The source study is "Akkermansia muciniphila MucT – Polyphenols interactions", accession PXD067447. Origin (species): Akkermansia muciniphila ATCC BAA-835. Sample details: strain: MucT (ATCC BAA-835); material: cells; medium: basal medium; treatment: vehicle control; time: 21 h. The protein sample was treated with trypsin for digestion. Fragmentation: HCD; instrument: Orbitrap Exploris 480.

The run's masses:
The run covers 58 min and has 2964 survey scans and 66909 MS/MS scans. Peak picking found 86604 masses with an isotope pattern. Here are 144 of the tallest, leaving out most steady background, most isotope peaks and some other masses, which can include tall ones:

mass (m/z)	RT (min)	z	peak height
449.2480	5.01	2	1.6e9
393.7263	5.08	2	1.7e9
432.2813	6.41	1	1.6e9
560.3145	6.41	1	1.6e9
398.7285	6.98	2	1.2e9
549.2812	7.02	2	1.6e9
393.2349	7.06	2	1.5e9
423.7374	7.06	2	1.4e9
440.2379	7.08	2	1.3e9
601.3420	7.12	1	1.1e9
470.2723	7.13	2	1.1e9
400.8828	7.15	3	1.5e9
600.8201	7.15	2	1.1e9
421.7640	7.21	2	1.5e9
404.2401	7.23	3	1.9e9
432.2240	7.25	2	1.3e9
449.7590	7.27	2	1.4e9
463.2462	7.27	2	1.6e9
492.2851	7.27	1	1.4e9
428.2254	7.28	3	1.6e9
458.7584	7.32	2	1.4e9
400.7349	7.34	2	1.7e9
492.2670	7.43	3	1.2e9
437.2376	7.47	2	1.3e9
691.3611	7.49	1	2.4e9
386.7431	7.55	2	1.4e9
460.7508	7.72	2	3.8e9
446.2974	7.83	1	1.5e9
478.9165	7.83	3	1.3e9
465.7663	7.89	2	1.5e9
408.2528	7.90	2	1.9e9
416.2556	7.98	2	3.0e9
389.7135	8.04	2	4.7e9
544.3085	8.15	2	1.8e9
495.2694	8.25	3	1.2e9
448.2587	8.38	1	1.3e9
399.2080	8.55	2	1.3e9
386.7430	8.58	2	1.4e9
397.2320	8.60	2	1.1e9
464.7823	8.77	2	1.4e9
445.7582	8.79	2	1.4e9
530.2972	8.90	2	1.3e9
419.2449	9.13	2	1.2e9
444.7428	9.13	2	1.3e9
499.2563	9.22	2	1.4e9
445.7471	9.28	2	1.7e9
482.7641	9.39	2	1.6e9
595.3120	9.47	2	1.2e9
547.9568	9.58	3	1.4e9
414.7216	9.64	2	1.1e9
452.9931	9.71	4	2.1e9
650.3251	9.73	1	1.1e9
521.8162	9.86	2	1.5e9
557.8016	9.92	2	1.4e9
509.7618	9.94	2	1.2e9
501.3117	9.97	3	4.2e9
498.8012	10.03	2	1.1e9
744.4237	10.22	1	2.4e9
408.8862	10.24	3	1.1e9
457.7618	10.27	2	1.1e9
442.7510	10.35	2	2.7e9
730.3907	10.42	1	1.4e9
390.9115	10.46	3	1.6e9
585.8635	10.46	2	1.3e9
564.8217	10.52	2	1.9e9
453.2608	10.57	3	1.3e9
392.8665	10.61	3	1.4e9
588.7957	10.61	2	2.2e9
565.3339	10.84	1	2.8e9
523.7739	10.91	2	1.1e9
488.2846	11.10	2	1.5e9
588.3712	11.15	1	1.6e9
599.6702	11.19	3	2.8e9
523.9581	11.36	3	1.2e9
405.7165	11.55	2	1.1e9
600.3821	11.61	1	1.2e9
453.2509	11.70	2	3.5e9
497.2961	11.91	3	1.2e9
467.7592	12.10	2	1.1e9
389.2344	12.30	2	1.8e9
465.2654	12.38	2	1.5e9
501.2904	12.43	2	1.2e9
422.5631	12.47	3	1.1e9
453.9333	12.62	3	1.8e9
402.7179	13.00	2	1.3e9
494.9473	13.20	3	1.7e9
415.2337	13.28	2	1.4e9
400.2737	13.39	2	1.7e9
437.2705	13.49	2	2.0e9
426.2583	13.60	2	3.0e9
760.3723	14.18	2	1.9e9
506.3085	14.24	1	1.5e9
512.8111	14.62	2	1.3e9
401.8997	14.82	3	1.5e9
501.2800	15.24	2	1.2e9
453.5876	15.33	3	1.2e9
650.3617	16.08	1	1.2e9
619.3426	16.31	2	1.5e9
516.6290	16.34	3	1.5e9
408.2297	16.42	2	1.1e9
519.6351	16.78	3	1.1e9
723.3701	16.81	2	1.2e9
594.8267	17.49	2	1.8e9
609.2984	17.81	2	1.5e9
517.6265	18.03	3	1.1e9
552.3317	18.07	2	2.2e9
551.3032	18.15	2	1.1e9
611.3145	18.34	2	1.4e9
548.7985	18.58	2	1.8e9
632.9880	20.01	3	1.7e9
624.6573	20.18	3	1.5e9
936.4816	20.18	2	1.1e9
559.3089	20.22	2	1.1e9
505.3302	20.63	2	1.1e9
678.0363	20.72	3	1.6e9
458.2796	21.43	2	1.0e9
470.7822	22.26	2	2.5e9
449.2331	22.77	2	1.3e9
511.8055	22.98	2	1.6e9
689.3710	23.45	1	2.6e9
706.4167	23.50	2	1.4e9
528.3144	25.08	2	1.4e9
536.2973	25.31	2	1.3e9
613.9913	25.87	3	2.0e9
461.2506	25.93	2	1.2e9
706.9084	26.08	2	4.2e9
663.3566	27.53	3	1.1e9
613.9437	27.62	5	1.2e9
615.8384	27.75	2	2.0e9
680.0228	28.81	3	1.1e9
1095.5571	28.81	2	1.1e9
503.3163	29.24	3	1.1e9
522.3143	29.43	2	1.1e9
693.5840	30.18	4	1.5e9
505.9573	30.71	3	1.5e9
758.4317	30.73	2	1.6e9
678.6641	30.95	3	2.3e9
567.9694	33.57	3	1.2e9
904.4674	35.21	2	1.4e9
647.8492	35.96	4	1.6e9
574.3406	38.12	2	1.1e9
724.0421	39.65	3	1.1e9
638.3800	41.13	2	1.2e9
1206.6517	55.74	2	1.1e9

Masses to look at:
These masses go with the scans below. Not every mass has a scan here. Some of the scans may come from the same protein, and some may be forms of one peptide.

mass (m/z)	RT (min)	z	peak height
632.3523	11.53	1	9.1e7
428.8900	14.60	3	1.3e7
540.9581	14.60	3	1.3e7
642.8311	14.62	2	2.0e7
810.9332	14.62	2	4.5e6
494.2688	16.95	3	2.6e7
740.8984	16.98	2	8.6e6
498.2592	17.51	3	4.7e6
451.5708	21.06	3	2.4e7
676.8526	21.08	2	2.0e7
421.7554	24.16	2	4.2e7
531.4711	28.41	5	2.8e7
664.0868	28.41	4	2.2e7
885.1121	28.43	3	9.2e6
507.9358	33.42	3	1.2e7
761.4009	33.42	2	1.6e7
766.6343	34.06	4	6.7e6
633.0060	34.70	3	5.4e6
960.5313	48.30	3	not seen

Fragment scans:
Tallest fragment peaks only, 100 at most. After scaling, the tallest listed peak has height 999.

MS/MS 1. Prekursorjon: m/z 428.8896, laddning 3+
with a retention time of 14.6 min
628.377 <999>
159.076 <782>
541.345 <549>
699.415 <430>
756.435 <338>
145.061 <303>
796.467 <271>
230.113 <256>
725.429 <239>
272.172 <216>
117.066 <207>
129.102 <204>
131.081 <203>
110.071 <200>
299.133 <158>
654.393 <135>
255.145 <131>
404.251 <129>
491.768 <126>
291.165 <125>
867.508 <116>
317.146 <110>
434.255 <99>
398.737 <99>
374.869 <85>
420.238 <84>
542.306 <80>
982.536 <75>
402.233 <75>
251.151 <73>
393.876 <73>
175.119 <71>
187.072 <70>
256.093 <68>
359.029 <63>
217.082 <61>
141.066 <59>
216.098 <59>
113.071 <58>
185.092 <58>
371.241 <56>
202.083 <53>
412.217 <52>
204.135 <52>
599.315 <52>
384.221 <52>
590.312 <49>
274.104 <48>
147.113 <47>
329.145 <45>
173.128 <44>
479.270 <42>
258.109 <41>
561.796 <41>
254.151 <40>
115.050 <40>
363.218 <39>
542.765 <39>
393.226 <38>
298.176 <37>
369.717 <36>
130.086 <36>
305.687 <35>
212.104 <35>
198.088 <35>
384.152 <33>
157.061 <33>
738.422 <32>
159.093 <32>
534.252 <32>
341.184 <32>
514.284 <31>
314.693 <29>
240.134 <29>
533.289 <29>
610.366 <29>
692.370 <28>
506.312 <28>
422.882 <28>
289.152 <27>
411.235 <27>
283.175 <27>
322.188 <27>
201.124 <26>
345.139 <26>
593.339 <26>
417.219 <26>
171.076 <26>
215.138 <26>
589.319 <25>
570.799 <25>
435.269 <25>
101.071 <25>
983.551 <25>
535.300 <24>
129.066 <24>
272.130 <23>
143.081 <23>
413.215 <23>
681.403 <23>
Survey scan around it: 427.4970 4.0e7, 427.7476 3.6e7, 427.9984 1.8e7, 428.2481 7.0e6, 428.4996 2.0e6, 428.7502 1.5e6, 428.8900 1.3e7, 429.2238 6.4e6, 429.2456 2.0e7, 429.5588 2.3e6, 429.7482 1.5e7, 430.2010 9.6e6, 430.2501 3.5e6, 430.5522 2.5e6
Sequence: SGGTDAAALHLSGK
How sure: 99%
Peaks accounted for:
- 147.11: y1 +K
- 204.14: y2 +G
- 291.17: y3 +S
- 404.25: y4 +L
- 654.39: y6 +LH
- 725.43: y7 +A
- 363.22: y7++
- 796.47: y8 +A
- 398.74: y8++
- 867.51: y9 +A
- 434.26: y9++
- 982.54: y10 +D
- 491.77: y10++
- 570.80: y12++ +GT
- 599.32: y13++ +G
- 145.06: b2 +SG
- 202.08: b3 +G
- 129.10: y1-H2O
- 130.09: y1-NH3
- 533.29: y11-H2O++
- 561.80: y12-H2O++
- 590.31: y13-H2O++
- 117.07: a2
- 422.88: p-H2O+++
- 198.09: int GGT-H2O
- 216.10: int GGT
- 256.09: int GTD-H2O
- 258.11: int DAA
- 274.10: int GTD
- 322.19: int ALH
- 329.15: int DAAA
- 345.14: int GTDA
- 393.23: int AALH
- 435.27: int ALHL
- 110.07: imm(H)
Looks chimeric with: TGASLGVPR [z=2] - b2 159.08, y1 175.12, b3 230.11, y2 272.17, b4 317.15, y3 371.24, y5 541.35, y6 628.38, y7 699.42, y8 756.44

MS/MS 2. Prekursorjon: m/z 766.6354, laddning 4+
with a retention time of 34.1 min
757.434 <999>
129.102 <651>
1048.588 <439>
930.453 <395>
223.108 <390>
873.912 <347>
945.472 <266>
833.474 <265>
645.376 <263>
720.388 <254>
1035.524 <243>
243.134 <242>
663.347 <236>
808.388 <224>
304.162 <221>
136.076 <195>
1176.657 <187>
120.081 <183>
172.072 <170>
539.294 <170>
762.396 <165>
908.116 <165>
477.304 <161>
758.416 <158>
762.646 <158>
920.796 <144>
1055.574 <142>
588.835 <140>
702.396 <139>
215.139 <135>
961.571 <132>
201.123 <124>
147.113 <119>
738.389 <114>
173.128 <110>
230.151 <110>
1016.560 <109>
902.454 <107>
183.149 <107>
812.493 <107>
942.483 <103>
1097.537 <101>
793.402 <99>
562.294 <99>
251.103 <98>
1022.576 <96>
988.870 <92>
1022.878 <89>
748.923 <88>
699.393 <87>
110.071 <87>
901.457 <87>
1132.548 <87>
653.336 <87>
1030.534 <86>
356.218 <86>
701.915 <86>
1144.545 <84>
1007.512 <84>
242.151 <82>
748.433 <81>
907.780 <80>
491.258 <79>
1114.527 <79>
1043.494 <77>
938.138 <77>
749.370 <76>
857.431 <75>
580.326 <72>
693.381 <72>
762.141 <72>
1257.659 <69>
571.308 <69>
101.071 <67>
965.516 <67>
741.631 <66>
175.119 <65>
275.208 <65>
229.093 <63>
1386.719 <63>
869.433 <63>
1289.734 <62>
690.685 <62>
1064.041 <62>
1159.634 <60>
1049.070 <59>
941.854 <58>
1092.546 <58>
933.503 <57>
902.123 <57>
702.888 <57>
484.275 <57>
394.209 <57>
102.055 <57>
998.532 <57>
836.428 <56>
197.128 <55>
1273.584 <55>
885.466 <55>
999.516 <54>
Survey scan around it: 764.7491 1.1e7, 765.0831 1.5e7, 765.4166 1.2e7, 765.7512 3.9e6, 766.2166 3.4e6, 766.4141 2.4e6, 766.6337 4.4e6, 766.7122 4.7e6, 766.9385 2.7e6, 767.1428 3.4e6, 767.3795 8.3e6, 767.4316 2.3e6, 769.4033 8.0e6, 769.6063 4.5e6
Sequence: SYYEEVLSVRVHPEFLAGEGFNPSHAK isolated at M+1
How sure: 85%
Peaks accounted for:
- 147.11: y1 +K
- 539.29: y5
- 653.34: y6 +N
- 857.43: y8 +GF
- 1043.49: y10 +GE
- 1114.53: y11 +A
- 869.43: y16++
- 938.14: y25+++
- 251.10: b2 +SY
- 663.35: b11++
- 129.10: y1-H2O
- 201.12: y2-NH3
- 223.11: a2
- 102.06: imm(E)
- 110.07: imm(H)
- 120.08: imm(F)
- 136.08: imm(Y)

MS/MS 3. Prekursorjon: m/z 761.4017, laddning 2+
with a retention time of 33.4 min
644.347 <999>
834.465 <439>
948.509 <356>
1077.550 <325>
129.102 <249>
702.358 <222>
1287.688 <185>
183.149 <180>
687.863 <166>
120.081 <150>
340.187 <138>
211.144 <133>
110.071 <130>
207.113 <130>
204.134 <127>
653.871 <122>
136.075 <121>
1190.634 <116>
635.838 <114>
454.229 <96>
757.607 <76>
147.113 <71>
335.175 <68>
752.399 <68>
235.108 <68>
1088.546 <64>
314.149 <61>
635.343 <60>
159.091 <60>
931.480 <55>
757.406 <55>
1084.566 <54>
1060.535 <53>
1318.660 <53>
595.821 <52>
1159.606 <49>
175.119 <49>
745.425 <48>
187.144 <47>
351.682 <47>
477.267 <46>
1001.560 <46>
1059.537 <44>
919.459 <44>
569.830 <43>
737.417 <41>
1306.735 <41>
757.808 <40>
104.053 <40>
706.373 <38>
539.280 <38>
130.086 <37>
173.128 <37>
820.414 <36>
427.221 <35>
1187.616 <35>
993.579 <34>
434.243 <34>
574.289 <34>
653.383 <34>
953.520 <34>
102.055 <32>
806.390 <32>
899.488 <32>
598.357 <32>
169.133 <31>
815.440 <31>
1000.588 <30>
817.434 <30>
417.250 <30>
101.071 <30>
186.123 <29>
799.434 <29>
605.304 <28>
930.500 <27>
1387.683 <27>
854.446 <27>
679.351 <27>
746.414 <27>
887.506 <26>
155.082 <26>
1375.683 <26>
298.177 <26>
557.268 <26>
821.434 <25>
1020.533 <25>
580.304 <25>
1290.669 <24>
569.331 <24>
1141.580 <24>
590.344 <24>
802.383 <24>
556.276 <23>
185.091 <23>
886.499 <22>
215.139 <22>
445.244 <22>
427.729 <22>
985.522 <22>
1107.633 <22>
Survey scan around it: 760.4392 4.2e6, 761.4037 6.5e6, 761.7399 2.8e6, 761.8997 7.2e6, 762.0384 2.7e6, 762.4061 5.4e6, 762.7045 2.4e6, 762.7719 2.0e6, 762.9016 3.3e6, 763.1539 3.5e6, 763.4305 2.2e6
Sequence: FSPLENPFRVMGK
How sure: 99%
Peaks accounted for:
- 147.11: y1 +K
- 204.13: y2 +G
- 335.18: y3 +M
- 434.24: y4 +V
- 590.34: y5 +R
- 737.42: y6 +F
- 834.47: y7 +P
- 948.51: y8 +N
- 1077.55: y9 +E
- 539.28: y9++
- 1190.63: y10 +L
- 595.82: y10++
- 1287.69: y11 +P
- 644.35: y11++
- 687.86: y12++ +S
- 235.11: b2 +FS
- 445.24: b4 +PL
- 574.29: b5 +E
- 1088.55: b9
- 1187.62: b10 +V
- 1318.66: b11 +M
- 1375.68: b12 +G
- 129.10: y1-H2O
- 130.09: y1-NH3
- 186.12: y2-H2O
- 817.43: y7-NH3
- 931.48: y8-NH3
- 1059.54: y9-H2O
- 635.34: y11-H2O++
- 635.84: y11-NH3++
- 314.15: b3-H2O
- 556.28: b5-H2O
- 207.11: a2
- 417.25: a4
- 1290.67: a11
- 752.40: p-H2O++
- 183.15: int PL-CO
- 185.09: int SP
- 211.14: int PL
- 298.18: int SPL
- 340.19: int PLE
- 427.22: int SPLE
- 454.23: int PLEN
- 102.06: imm(E)
- 104.05: imm(M)
- 120.08: imm(F)
- 1060.54: y9-H2O isotope

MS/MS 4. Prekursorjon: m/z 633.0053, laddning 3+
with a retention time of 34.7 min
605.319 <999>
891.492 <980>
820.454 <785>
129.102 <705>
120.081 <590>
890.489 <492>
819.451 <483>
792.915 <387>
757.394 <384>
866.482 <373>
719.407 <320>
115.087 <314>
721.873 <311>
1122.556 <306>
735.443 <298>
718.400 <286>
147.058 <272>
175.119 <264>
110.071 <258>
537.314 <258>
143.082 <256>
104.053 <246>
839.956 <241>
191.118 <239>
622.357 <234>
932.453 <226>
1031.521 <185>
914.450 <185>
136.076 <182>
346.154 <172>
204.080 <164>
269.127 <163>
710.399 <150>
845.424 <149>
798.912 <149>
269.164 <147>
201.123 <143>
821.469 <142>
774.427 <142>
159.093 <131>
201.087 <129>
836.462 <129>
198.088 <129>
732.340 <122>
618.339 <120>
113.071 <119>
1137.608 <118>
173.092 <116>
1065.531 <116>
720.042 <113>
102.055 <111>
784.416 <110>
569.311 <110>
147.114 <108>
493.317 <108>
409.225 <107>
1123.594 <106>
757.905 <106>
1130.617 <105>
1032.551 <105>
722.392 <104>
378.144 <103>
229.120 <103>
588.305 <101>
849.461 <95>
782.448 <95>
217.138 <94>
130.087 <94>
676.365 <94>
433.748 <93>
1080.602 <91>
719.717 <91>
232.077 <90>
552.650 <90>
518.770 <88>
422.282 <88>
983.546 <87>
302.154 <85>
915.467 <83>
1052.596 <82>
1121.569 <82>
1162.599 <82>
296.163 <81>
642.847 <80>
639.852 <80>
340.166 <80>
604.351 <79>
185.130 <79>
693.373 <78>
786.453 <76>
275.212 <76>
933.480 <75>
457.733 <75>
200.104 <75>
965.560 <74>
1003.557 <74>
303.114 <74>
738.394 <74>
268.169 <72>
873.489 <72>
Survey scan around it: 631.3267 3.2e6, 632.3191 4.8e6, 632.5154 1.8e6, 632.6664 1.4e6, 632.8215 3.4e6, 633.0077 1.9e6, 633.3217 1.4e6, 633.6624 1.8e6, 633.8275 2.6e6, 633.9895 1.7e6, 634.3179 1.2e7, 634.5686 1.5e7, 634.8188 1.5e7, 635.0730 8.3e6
Sequence: AFDNRAGLSVMIEAFKK
How sure: 99%
Peaks accounted for:
- 147.11: y1 +K
- 275.21: y2 +K
- 422.28: y3 +F
- 493.32: y4 +A
- 622.36: y5 +E
- 735.44: y6 +I
- 866.48: y7 +M
- 433.75: y7++
- 965.56: y8 +V
- 1052.60: y9 +S
- 782.45: y14++
- 839.96: y15++ +D
- 732.34: b7
- 845.42: b8 +L
- 932.45: b9 +S
- 1031.52: b10 +V
- 129.10: y1-H2O
- 130.09: y1-NH3
- 604.35: y5-H2O
- 605.32: y5-NH3
- 718.40: y6-NH3
- 849.46: y7-NH3
- 914.45: b9-H2O
- 457.73: b9-H2O++
- 191.12: a2
- 102.06: imm(E)
- 104.05: imm(M)
- 120.08: imm(F)

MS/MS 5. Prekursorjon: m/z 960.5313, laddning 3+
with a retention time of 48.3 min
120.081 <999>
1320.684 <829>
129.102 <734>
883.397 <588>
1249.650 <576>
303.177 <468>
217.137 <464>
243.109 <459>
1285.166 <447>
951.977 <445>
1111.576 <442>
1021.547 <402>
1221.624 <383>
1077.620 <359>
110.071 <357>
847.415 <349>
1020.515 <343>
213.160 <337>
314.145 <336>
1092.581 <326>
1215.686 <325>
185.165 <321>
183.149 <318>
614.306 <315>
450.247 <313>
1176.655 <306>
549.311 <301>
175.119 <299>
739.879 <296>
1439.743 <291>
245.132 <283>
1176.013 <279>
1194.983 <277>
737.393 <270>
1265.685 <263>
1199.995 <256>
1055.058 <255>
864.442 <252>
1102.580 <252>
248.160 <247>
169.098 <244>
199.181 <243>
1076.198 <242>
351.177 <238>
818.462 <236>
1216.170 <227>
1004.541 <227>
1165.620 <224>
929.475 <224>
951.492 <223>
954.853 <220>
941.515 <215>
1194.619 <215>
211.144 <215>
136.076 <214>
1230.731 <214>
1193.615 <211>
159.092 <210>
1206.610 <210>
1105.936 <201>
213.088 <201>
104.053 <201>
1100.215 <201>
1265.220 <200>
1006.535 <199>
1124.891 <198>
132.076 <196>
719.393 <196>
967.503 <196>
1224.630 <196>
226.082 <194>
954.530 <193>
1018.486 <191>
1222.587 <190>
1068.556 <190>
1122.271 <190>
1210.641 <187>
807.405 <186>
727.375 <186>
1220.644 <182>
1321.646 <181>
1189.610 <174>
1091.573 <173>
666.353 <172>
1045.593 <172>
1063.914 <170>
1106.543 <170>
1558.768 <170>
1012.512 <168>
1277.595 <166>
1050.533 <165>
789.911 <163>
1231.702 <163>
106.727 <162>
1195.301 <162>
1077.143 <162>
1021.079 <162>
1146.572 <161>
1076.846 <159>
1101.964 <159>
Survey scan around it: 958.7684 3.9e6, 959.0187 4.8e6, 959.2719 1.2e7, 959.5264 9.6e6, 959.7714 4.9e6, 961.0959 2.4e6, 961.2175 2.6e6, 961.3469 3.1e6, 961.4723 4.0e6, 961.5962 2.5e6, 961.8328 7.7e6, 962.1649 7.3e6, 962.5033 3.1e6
Sequence: unassigned

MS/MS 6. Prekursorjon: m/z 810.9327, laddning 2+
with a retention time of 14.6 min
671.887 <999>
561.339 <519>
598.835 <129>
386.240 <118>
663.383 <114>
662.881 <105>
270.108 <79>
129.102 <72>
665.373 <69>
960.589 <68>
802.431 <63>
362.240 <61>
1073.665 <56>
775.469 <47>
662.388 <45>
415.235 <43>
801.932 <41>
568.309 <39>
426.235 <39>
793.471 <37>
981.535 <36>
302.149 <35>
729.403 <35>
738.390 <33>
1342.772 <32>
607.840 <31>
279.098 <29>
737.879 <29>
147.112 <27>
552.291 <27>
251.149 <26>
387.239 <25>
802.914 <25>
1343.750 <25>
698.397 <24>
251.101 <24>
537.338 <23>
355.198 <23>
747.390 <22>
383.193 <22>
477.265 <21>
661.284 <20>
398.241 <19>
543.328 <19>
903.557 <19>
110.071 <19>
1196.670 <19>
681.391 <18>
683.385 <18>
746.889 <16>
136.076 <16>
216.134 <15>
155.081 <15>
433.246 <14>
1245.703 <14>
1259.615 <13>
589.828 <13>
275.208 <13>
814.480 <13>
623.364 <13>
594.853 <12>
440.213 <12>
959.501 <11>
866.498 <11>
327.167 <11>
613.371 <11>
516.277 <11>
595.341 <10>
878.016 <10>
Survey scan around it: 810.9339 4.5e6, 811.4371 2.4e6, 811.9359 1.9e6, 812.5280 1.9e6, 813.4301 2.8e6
Sequence: YDPGDLGKLGKDSKK
How sure: 99%
Peaks accounted for:
- 147.11: y1 +K
- 275.21: y2 +K
- 362.24: y3 +S
- 477.27: y4 +D
- 662.39: y6 +GK
- 775.47: y7 +L
- 903.56: y8 +K
- 960.59: y9 +G
- 1073.67: y10 +L
- 537.34: y10++
- 594.85: y11++ +D
- 1245.70: y12 +G
- 623.36: y12++
- 1342.77: y13 +P
- 671.89: y13++
- 729.40: y14++ +D
- 279.10: b2 +YD
- 661.28: b6
- 1259.62: b12
- 737.88: b14++ +SK
- 129.10: y1-H2O
- 662.88: y13-H2O++
- 663.38: y13-NH3++
- 251.10: a2
- 801.93: p-H2O++
- 802.43: p-NH3++
- 155.08: int PG
- 216.13: int SK
- 270.11: int DPG
- 383.19: int PGDL
- 440.21: int PGDLG
- 568.31: int PGDLGK
- 136.08: imm(Y)

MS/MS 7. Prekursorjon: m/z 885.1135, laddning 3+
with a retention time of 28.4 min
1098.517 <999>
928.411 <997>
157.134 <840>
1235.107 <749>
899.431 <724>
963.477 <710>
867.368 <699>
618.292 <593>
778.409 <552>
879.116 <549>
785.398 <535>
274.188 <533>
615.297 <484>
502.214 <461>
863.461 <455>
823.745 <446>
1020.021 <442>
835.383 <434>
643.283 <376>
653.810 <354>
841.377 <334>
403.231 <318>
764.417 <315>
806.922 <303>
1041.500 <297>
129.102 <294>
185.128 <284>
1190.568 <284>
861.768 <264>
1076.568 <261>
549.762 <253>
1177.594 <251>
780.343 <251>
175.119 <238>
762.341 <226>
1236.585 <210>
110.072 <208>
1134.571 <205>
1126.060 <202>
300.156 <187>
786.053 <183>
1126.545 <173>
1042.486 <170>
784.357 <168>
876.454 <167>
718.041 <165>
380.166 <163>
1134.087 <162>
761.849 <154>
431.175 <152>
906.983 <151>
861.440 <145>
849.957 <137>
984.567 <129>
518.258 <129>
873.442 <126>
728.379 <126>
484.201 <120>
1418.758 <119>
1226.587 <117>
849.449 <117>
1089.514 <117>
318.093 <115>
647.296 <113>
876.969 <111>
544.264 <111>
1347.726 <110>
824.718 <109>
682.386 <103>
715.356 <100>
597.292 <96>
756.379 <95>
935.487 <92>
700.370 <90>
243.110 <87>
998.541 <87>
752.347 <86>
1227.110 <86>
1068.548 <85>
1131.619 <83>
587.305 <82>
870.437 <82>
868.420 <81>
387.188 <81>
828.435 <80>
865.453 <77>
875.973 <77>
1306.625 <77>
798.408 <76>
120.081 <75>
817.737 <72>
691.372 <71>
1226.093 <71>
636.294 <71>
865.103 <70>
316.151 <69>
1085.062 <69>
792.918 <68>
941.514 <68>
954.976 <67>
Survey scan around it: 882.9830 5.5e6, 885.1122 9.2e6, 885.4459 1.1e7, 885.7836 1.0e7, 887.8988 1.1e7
Sequence: AIDSDLLKKFSEAHGISGHEDEVR
How sure: 99%
Peaks accounted for:
- 175.12: y1 +R
- 274.19: y2 +V
- 403.23: y3 +E
- 518.26: y4 +D
- 647.30: y5 +E
- 784.36: y6 +H
- 841.38: y7 +G
- 928.41: y8 +S
- 1041.50: y9 +I
- 1098.52: y10 +G
- 549.76: y10++
- 618.29: y11++ +H
- 1306.63: y12 +A
- 653.81: y12++
- 761.85: y14++ +SE
- 835.38: y15++ +F
- 899.43: y16++ +K
- 963.48: y17++ +K
- 1020.02: y18++ +L
- 1076.57: y19++ +L
- 1134.09: y20++ +D
- 1177.59: y21++ +S
- 785.40: y21+++
- 1235.11: y22++ +D
- 861.44: y23+++ +I
- 185.13: b2 +AI
- 300.16: b3 +D
- 387.19: b4 +S
- 502.21: b5 +D
- 615.30: b6 +L
- 728.38: b7 +L
- 984.57: b9 +KK
- 1347.73: b12 +FSE
- 1418.76: b13 +A
- 778.41: b14++ +H
- 806.92: b15++ +G
- 863.46: b16++ +I
- 906.98: b17++ +S
- 935.49: b18++ +G
- 1068.55: b20++ +HE
- 1126.06: b21++ +D
- 1190.57: b22++ +E
- 954.98: y17-NH3++
- 1226.09: y22-H2O++
- 1226.59: y22-NH3++
- 484.20: b5-H2O
- 597.29: b6-H2O
- 798.41: b15-NH3++
- 157.13: a2
- 587.31: a6
- 879.12: p-H2O+++
- 316.15: int IDS
- 318.09: int DSD
- 431.18: int IDSD
- 110.07: imm(H)
- 120.08: imm(F)
- 861.77: y23+++ isotope

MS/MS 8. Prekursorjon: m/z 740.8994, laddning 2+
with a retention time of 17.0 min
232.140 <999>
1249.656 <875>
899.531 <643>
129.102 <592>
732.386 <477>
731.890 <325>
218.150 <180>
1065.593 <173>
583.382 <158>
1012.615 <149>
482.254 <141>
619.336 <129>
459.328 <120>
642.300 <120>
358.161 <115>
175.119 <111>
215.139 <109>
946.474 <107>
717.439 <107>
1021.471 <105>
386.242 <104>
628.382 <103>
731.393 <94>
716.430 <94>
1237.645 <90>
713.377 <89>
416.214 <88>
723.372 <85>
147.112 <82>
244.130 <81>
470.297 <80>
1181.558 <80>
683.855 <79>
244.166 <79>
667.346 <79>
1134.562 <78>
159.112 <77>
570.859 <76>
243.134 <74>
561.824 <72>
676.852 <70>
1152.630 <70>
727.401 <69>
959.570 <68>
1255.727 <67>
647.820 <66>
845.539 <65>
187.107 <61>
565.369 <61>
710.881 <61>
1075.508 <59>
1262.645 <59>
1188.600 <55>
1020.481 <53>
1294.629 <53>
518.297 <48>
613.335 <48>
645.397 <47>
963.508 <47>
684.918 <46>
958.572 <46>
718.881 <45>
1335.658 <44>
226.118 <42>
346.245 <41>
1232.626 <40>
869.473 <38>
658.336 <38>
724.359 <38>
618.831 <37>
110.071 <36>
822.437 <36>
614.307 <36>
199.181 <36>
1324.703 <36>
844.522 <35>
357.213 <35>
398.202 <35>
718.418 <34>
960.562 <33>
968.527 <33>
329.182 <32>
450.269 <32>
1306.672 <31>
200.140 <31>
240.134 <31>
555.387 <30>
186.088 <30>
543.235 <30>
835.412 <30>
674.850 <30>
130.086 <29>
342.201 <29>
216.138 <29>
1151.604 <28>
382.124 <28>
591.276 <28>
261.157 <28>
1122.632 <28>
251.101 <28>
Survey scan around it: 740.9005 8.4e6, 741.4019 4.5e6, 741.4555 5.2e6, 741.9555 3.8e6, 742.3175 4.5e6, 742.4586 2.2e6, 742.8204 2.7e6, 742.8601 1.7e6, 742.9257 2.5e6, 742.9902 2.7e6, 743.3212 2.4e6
Sequence: KFIEPYRVTDGR
How sure: 90%
Peaks accounted for:
- 175.12: y1 +R
- 232.14: y2 +G
- 963.51: y8
- 482.25: y8++
- 676.85: y11++ +FIE
- 518.30: b4
- 1249.66: b10
- 1306.67: b11 +G
- 946.47: y8-NH3
- 1075.51: y9-NH3
- 1188.60: y10-NH3
- 1335.66: y11-NH3
- 1232.63: b10-NH3
- 731.89: p-H2O++
- 732.39: p-NH3++
Looks chimeric with: LLDKLPEIKKER [z=2] - b3 342.20, b4 470.30, b5 583.38, y7 899.53, y8 1012.62

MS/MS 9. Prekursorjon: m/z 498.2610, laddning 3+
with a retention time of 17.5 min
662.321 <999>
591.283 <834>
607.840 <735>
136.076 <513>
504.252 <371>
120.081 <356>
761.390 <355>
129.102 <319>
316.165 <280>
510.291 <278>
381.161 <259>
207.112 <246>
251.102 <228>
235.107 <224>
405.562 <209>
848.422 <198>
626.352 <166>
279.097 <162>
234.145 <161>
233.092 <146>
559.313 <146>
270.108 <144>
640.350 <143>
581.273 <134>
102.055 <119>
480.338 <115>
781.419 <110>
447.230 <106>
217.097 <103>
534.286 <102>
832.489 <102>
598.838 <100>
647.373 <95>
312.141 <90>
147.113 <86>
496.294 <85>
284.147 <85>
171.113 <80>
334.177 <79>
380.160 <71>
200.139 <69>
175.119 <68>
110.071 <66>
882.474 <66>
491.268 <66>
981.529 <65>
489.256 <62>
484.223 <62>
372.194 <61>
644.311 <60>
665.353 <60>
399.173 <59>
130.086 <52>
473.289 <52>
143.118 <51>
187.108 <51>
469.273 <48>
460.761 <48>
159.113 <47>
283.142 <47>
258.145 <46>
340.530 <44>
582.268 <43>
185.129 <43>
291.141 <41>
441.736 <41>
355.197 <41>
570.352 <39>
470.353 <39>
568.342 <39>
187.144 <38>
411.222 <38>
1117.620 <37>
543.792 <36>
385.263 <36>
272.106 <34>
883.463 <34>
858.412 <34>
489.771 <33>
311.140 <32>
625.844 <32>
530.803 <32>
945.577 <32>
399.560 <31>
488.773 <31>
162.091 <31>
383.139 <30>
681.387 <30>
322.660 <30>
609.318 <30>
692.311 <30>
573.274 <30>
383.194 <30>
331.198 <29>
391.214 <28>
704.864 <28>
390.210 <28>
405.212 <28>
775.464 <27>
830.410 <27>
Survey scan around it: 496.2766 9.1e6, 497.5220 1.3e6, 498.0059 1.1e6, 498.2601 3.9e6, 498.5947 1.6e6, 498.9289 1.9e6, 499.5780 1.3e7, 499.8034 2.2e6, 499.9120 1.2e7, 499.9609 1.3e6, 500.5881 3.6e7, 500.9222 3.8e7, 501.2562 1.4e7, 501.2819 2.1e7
Against scan 6, this peptide measures about 128.09 Da lighter. Shared peaks include that scan's b2 and y1. Moved by the same mass: scan 6's y3 to 234.15 (y2 here), y6 to 534.29 (y5 here), y7 to 647.37 (y6 here), y8 to 775.46 (y7 here), y9 to 832.49 (y8 here).
Sequence: YDPGDLGKLGKDSK
How sure: 99%
Peaks accounted for:
- 147.11: y1 +K
- 234.15: y2 +S
- 534.29: y5 +GKD
- 647.37: y6 +L
- 775.46: y7 +K
- 832.49: y8 +G
- 945.58: y9 +L
- 473.29: y9++
- 530.80: y10++ +D
- 1117.62: y11 +G
- 559.31: y11++
- 607.84: y12++ +P
- 405.56: y12+++
- 665.35: y13++ +D
- 279.10: b2 +YD
- 129.10: y1-H2O
- 130.09: y1-NH3
- 598.84: y12-H2O++
- 251.10: a2
- 270.11: int DPG
- 383.19: int PGDL
- 136.08: imm(Y)

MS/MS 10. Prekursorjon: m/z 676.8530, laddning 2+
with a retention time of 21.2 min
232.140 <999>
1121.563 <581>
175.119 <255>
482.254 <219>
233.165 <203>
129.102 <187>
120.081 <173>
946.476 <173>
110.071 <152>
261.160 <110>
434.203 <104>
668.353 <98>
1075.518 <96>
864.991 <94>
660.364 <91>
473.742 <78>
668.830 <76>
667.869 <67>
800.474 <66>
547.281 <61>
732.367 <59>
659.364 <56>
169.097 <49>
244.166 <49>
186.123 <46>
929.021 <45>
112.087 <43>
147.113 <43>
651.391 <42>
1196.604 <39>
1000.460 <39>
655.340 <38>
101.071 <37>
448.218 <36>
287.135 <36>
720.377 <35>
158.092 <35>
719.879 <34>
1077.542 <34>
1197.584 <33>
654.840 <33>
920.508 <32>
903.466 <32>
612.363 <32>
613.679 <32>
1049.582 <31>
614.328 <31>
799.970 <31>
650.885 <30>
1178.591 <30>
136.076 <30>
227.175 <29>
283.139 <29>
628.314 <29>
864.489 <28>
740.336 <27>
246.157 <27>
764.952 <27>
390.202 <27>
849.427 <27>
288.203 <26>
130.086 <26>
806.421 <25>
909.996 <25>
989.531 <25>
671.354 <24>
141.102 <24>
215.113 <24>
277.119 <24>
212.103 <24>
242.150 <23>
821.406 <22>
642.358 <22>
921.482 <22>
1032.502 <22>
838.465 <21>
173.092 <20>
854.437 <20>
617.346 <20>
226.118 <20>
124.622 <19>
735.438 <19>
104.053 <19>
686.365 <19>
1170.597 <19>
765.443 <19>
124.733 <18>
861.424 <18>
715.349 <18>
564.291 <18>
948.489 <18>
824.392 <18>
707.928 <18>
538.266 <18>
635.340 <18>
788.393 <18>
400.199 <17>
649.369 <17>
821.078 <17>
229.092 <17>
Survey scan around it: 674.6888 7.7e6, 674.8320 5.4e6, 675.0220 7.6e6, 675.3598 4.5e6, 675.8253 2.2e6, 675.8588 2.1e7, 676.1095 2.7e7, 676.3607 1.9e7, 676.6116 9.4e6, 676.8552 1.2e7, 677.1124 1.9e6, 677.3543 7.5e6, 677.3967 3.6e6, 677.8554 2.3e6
Compared with scan 8, the neutral mass is about 128.09 Da lighter. The peaks in common include that scan's y1, y2 and y8++. Moved by the same mass: that scan's b4 to 390.20 (b3 here), b10 to 1121.56 (b9 here), b11 to 1178.59 (b10 here).
Sequence: FIEPYRVTDGR
How sure: 99%
Peaks accounted for:
- 175.12: y1 +R
- 232.14: y2 +G
- 448.22: y4 +TD
- 547.28: y5 +V
- 482.25: y8++ +PYR
- 261.16: b2 +FI
- 390.20: b3 +E
- 806.42: b6 +PYR
- 1121.56: b9 +VTD
- 1178.59: b10 +G
- 158.09: y1-NH3
- 215.11: y2-NH3
- 686.37: y6-NH3
- 849.43: y7-NH3
- 946.48: y8-NH3
- 473.74: y8-NH3++
- 1075.52: y9-NH3
- 538.27: y9-NH3++
- 233.17: a2
- 732.37: int PYRVTD
- 112.09: imm(R-NH3)
- 120.08: imm(F)
- 136.08: imm(Y)

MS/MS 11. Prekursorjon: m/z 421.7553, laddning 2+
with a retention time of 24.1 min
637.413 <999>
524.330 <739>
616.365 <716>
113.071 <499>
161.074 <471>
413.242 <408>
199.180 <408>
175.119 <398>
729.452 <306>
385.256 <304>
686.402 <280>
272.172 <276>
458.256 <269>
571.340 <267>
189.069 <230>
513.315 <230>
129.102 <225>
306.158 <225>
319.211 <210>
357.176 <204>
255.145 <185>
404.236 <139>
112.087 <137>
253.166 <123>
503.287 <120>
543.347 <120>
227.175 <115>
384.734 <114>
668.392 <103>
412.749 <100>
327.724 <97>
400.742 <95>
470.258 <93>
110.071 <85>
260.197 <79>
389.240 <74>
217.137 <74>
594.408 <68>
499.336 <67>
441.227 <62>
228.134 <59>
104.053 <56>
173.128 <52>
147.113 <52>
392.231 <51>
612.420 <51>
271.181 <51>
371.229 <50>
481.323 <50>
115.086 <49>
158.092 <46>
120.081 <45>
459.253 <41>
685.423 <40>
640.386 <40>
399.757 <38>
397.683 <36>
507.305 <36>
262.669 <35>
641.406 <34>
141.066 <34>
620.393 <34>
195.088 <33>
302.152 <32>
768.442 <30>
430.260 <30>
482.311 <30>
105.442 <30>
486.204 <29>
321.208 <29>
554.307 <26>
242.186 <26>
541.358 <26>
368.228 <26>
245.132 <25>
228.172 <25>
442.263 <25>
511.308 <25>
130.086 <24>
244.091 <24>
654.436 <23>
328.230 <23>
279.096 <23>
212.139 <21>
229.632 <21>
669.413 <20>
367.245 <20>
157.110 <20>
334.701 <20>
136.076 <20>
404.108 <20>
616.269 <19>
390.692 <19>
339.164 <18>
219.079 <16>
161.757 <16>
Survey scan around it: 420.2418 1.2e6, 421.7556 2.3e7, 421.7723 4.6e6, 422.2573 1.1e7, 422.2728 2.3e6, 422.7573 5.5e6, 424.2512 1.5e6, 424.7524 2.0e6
Sequence: no peptide assigned

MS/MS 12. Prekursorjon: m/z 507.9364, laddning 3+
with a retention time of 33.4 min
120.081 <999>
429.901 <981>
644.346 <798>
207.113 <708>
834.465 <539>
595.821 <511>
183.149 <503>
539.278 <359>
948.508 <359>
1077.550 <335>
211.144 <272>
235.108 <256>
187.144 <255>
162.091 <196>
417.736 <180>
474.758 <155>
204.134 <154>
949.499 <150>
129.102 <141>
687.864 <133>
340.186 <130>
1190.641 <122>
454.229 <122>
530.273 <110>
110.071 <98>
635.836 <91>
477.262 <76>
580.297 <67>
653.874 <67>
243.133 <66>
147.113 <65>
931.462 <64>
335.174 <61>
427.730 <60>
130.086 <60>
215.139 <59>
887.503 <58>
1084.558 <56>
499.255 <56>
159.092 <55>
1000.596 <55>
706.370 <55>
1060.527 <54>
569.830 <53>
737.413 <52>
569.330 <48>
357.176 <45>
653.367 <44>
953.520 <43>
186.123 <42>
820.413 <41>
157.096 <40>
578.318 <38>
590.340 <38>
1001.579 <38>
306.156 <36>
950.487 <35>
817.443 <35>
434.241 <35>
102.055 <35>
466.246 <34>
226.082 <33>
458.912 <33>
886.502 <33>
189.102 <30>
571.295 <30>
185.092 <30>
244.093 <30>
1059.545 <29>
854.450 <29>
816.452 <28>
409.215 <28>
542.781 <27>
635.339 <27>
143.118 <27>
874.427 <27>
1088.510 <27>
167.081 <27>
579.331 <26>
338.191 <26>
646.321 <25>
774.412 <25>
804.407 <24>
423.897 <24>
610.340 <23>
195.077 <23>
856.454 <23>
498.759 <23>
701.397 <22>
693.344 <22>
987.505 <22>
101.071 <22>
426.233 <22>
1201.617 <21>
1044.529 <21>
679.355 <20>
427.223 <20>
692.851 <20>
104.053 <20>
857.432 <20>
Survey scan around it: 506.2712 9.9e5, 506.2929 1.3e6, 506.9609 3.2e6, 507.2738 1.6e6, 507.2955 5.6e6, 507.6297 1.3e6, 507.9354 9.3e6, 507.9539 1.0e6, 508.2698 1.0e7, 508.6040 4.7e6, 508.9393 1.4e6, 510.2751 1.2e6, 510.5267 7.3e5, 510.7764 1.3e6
The same neutral mass as scan 3, in a different charge state and at about the same time. The peaks in common include that scan's y7, y8, y9, y9++, y10, y10++, y11++ and y12++.
Sequence: FSPLENPFRVMGK
How sure: 99%
Peaks accounted for:
- 147.11: y1 +K
- 204.13: y2 +G
- 335.17: y3 +M
- 434.24: y4 +V
- 590.34: y5 +R
- 737.41: y6 +F
- 834.47: y7 +P
- 417.74: y7++
- 948.51: y8 +N
- 474.76: y8++
- 1077.55: y9 +E
- 539.28: y9++
- 1190.64: y10 +L
- 595.82: y10++
- 644.35: y11++ +P
- 429.90: y11+++
- 687.86: y12++ +S
- 458.91: y12+++
- 235.11: b2 +FS
- 129.10: y1-H2O
- 130.09: y1-NH3
- 186.12: y2-H2O
- 817.44: y7-NH3
- 466.25: y8-NH3++
- 1059.55: y9-H2O
- 1060.53: y9-NH3
- 530.27: y9-H2O++
- 635.34: y11-H2O++
- 635.84: y11-NH3++
- 679.36: y12-NH3++
- 207.11: a2
- 157.10: int SP-CO
- 167.08: int SP-H2O
- 183.15: int PL-CO
- 185.09: int SP
- 211.14: int PL
- 215.14: int LE-CO
- 226.08: int EN-H2O
- 243.13: int LE
- 244.09: int EN
- 340.19: int PLE
- 357.18: int LEN
- 454.23: int PLEN
- 102.06: imm(E)
- 104.05: imm(M)
- 120.08: imm(F)

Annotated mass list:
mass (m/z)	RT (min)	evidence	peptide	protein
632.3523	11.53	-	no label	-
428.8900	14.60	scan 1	SGGTDAAALHLSGK	Glutamyl aminopeptidase (B2UR44)
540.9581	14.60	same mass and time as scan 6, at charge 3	YDPGDLGKLGKDSKK	Polyphosphate kinase-2-related domain-containing protein (A0AAX0WJC6)
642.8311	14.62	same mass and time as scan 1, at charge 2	SGGTDAAALHLSGK	Glutamyl aminopeptidase (B2UR44)
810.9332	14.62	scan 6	YDPGDLGKLGKDSKK	Polyphosphate kinase-2-related domain-containing protein (A0AAX0WJC6)
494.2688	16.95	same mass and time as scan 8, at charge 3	KFIEPYRVTDGR	Polyphosphate kinase-2-related domain-containing protein (A0AAX0WJC6)
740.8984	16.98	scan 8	KFIEPYRVTDGR	Polyphosphate kinase-2-related domain-containing protein (A0AAX0WJC6)
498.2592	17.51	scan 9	YDPGDLGKLGKDSK	Polyphosphate kinase-2-related domain-containing protein (A0AAX0WJC6)
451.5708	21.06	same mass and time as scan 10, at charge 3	FIEPYRVTDGR	Polyphosphate kinase-2-related domain-containing protein (A0AAX0WJC6)
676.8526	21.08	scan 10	FIEPYRVTDGR	Polyphosphate kinase-2-related domain-containing protein (A0AAX0WJC6)
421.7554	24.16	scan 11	no label	-
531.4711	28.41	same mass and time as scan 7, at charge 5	AIDSDLLKKFSEAHGISGHEDEVR	Glutamyl aminopeptidase (B2UR44)
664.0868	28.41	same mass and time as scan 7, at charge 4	AIDSDLLKKFSEAHGISGHEDEVR	Glutamyl aminopeptidase (B2UR44)
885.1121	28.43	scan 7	AIDSDLLKKFSEAHGISGHEDEVR	Glutamyl aminopeptidase (B2UR44)
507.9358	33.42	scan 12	FSPLENPFRVMGK	Glutamyl aminopeptidase (B2UR44)
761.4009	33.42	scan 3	FSPLENPFRVMGK	Glutamyl aminopeptidase (B2UR44)
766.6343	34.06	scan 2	SYYEEVLSVRVHPEFLAGEGFNPSHAK isolated at M+1	Polyphosphate kinase-2-related domain-containing protein (A0AAX0WJC6)
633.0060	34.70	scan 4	AFDNRAGLSVMIEAFKK	Glutamyl aminopeptidase (B2UR44)
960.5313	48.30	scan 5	no label	-

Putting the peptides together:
- Scans 1, 3, 4, 7 and 12: 4 peptides of Glutamyl aminopeptidase (Amuc_1103, B2UR44). These scans cover residues 2-25, 163-192 and 293-306 of its 359 residues.
- Scans 2, 6, 8, 9 and 10: 5 peptides of Polyphosphate kinase-2-related domain-containing protein (CXT95_07785, A0AAX0WJC6). These scans cover residues 14-25, 32-46 and 139-165 of its 308 residues.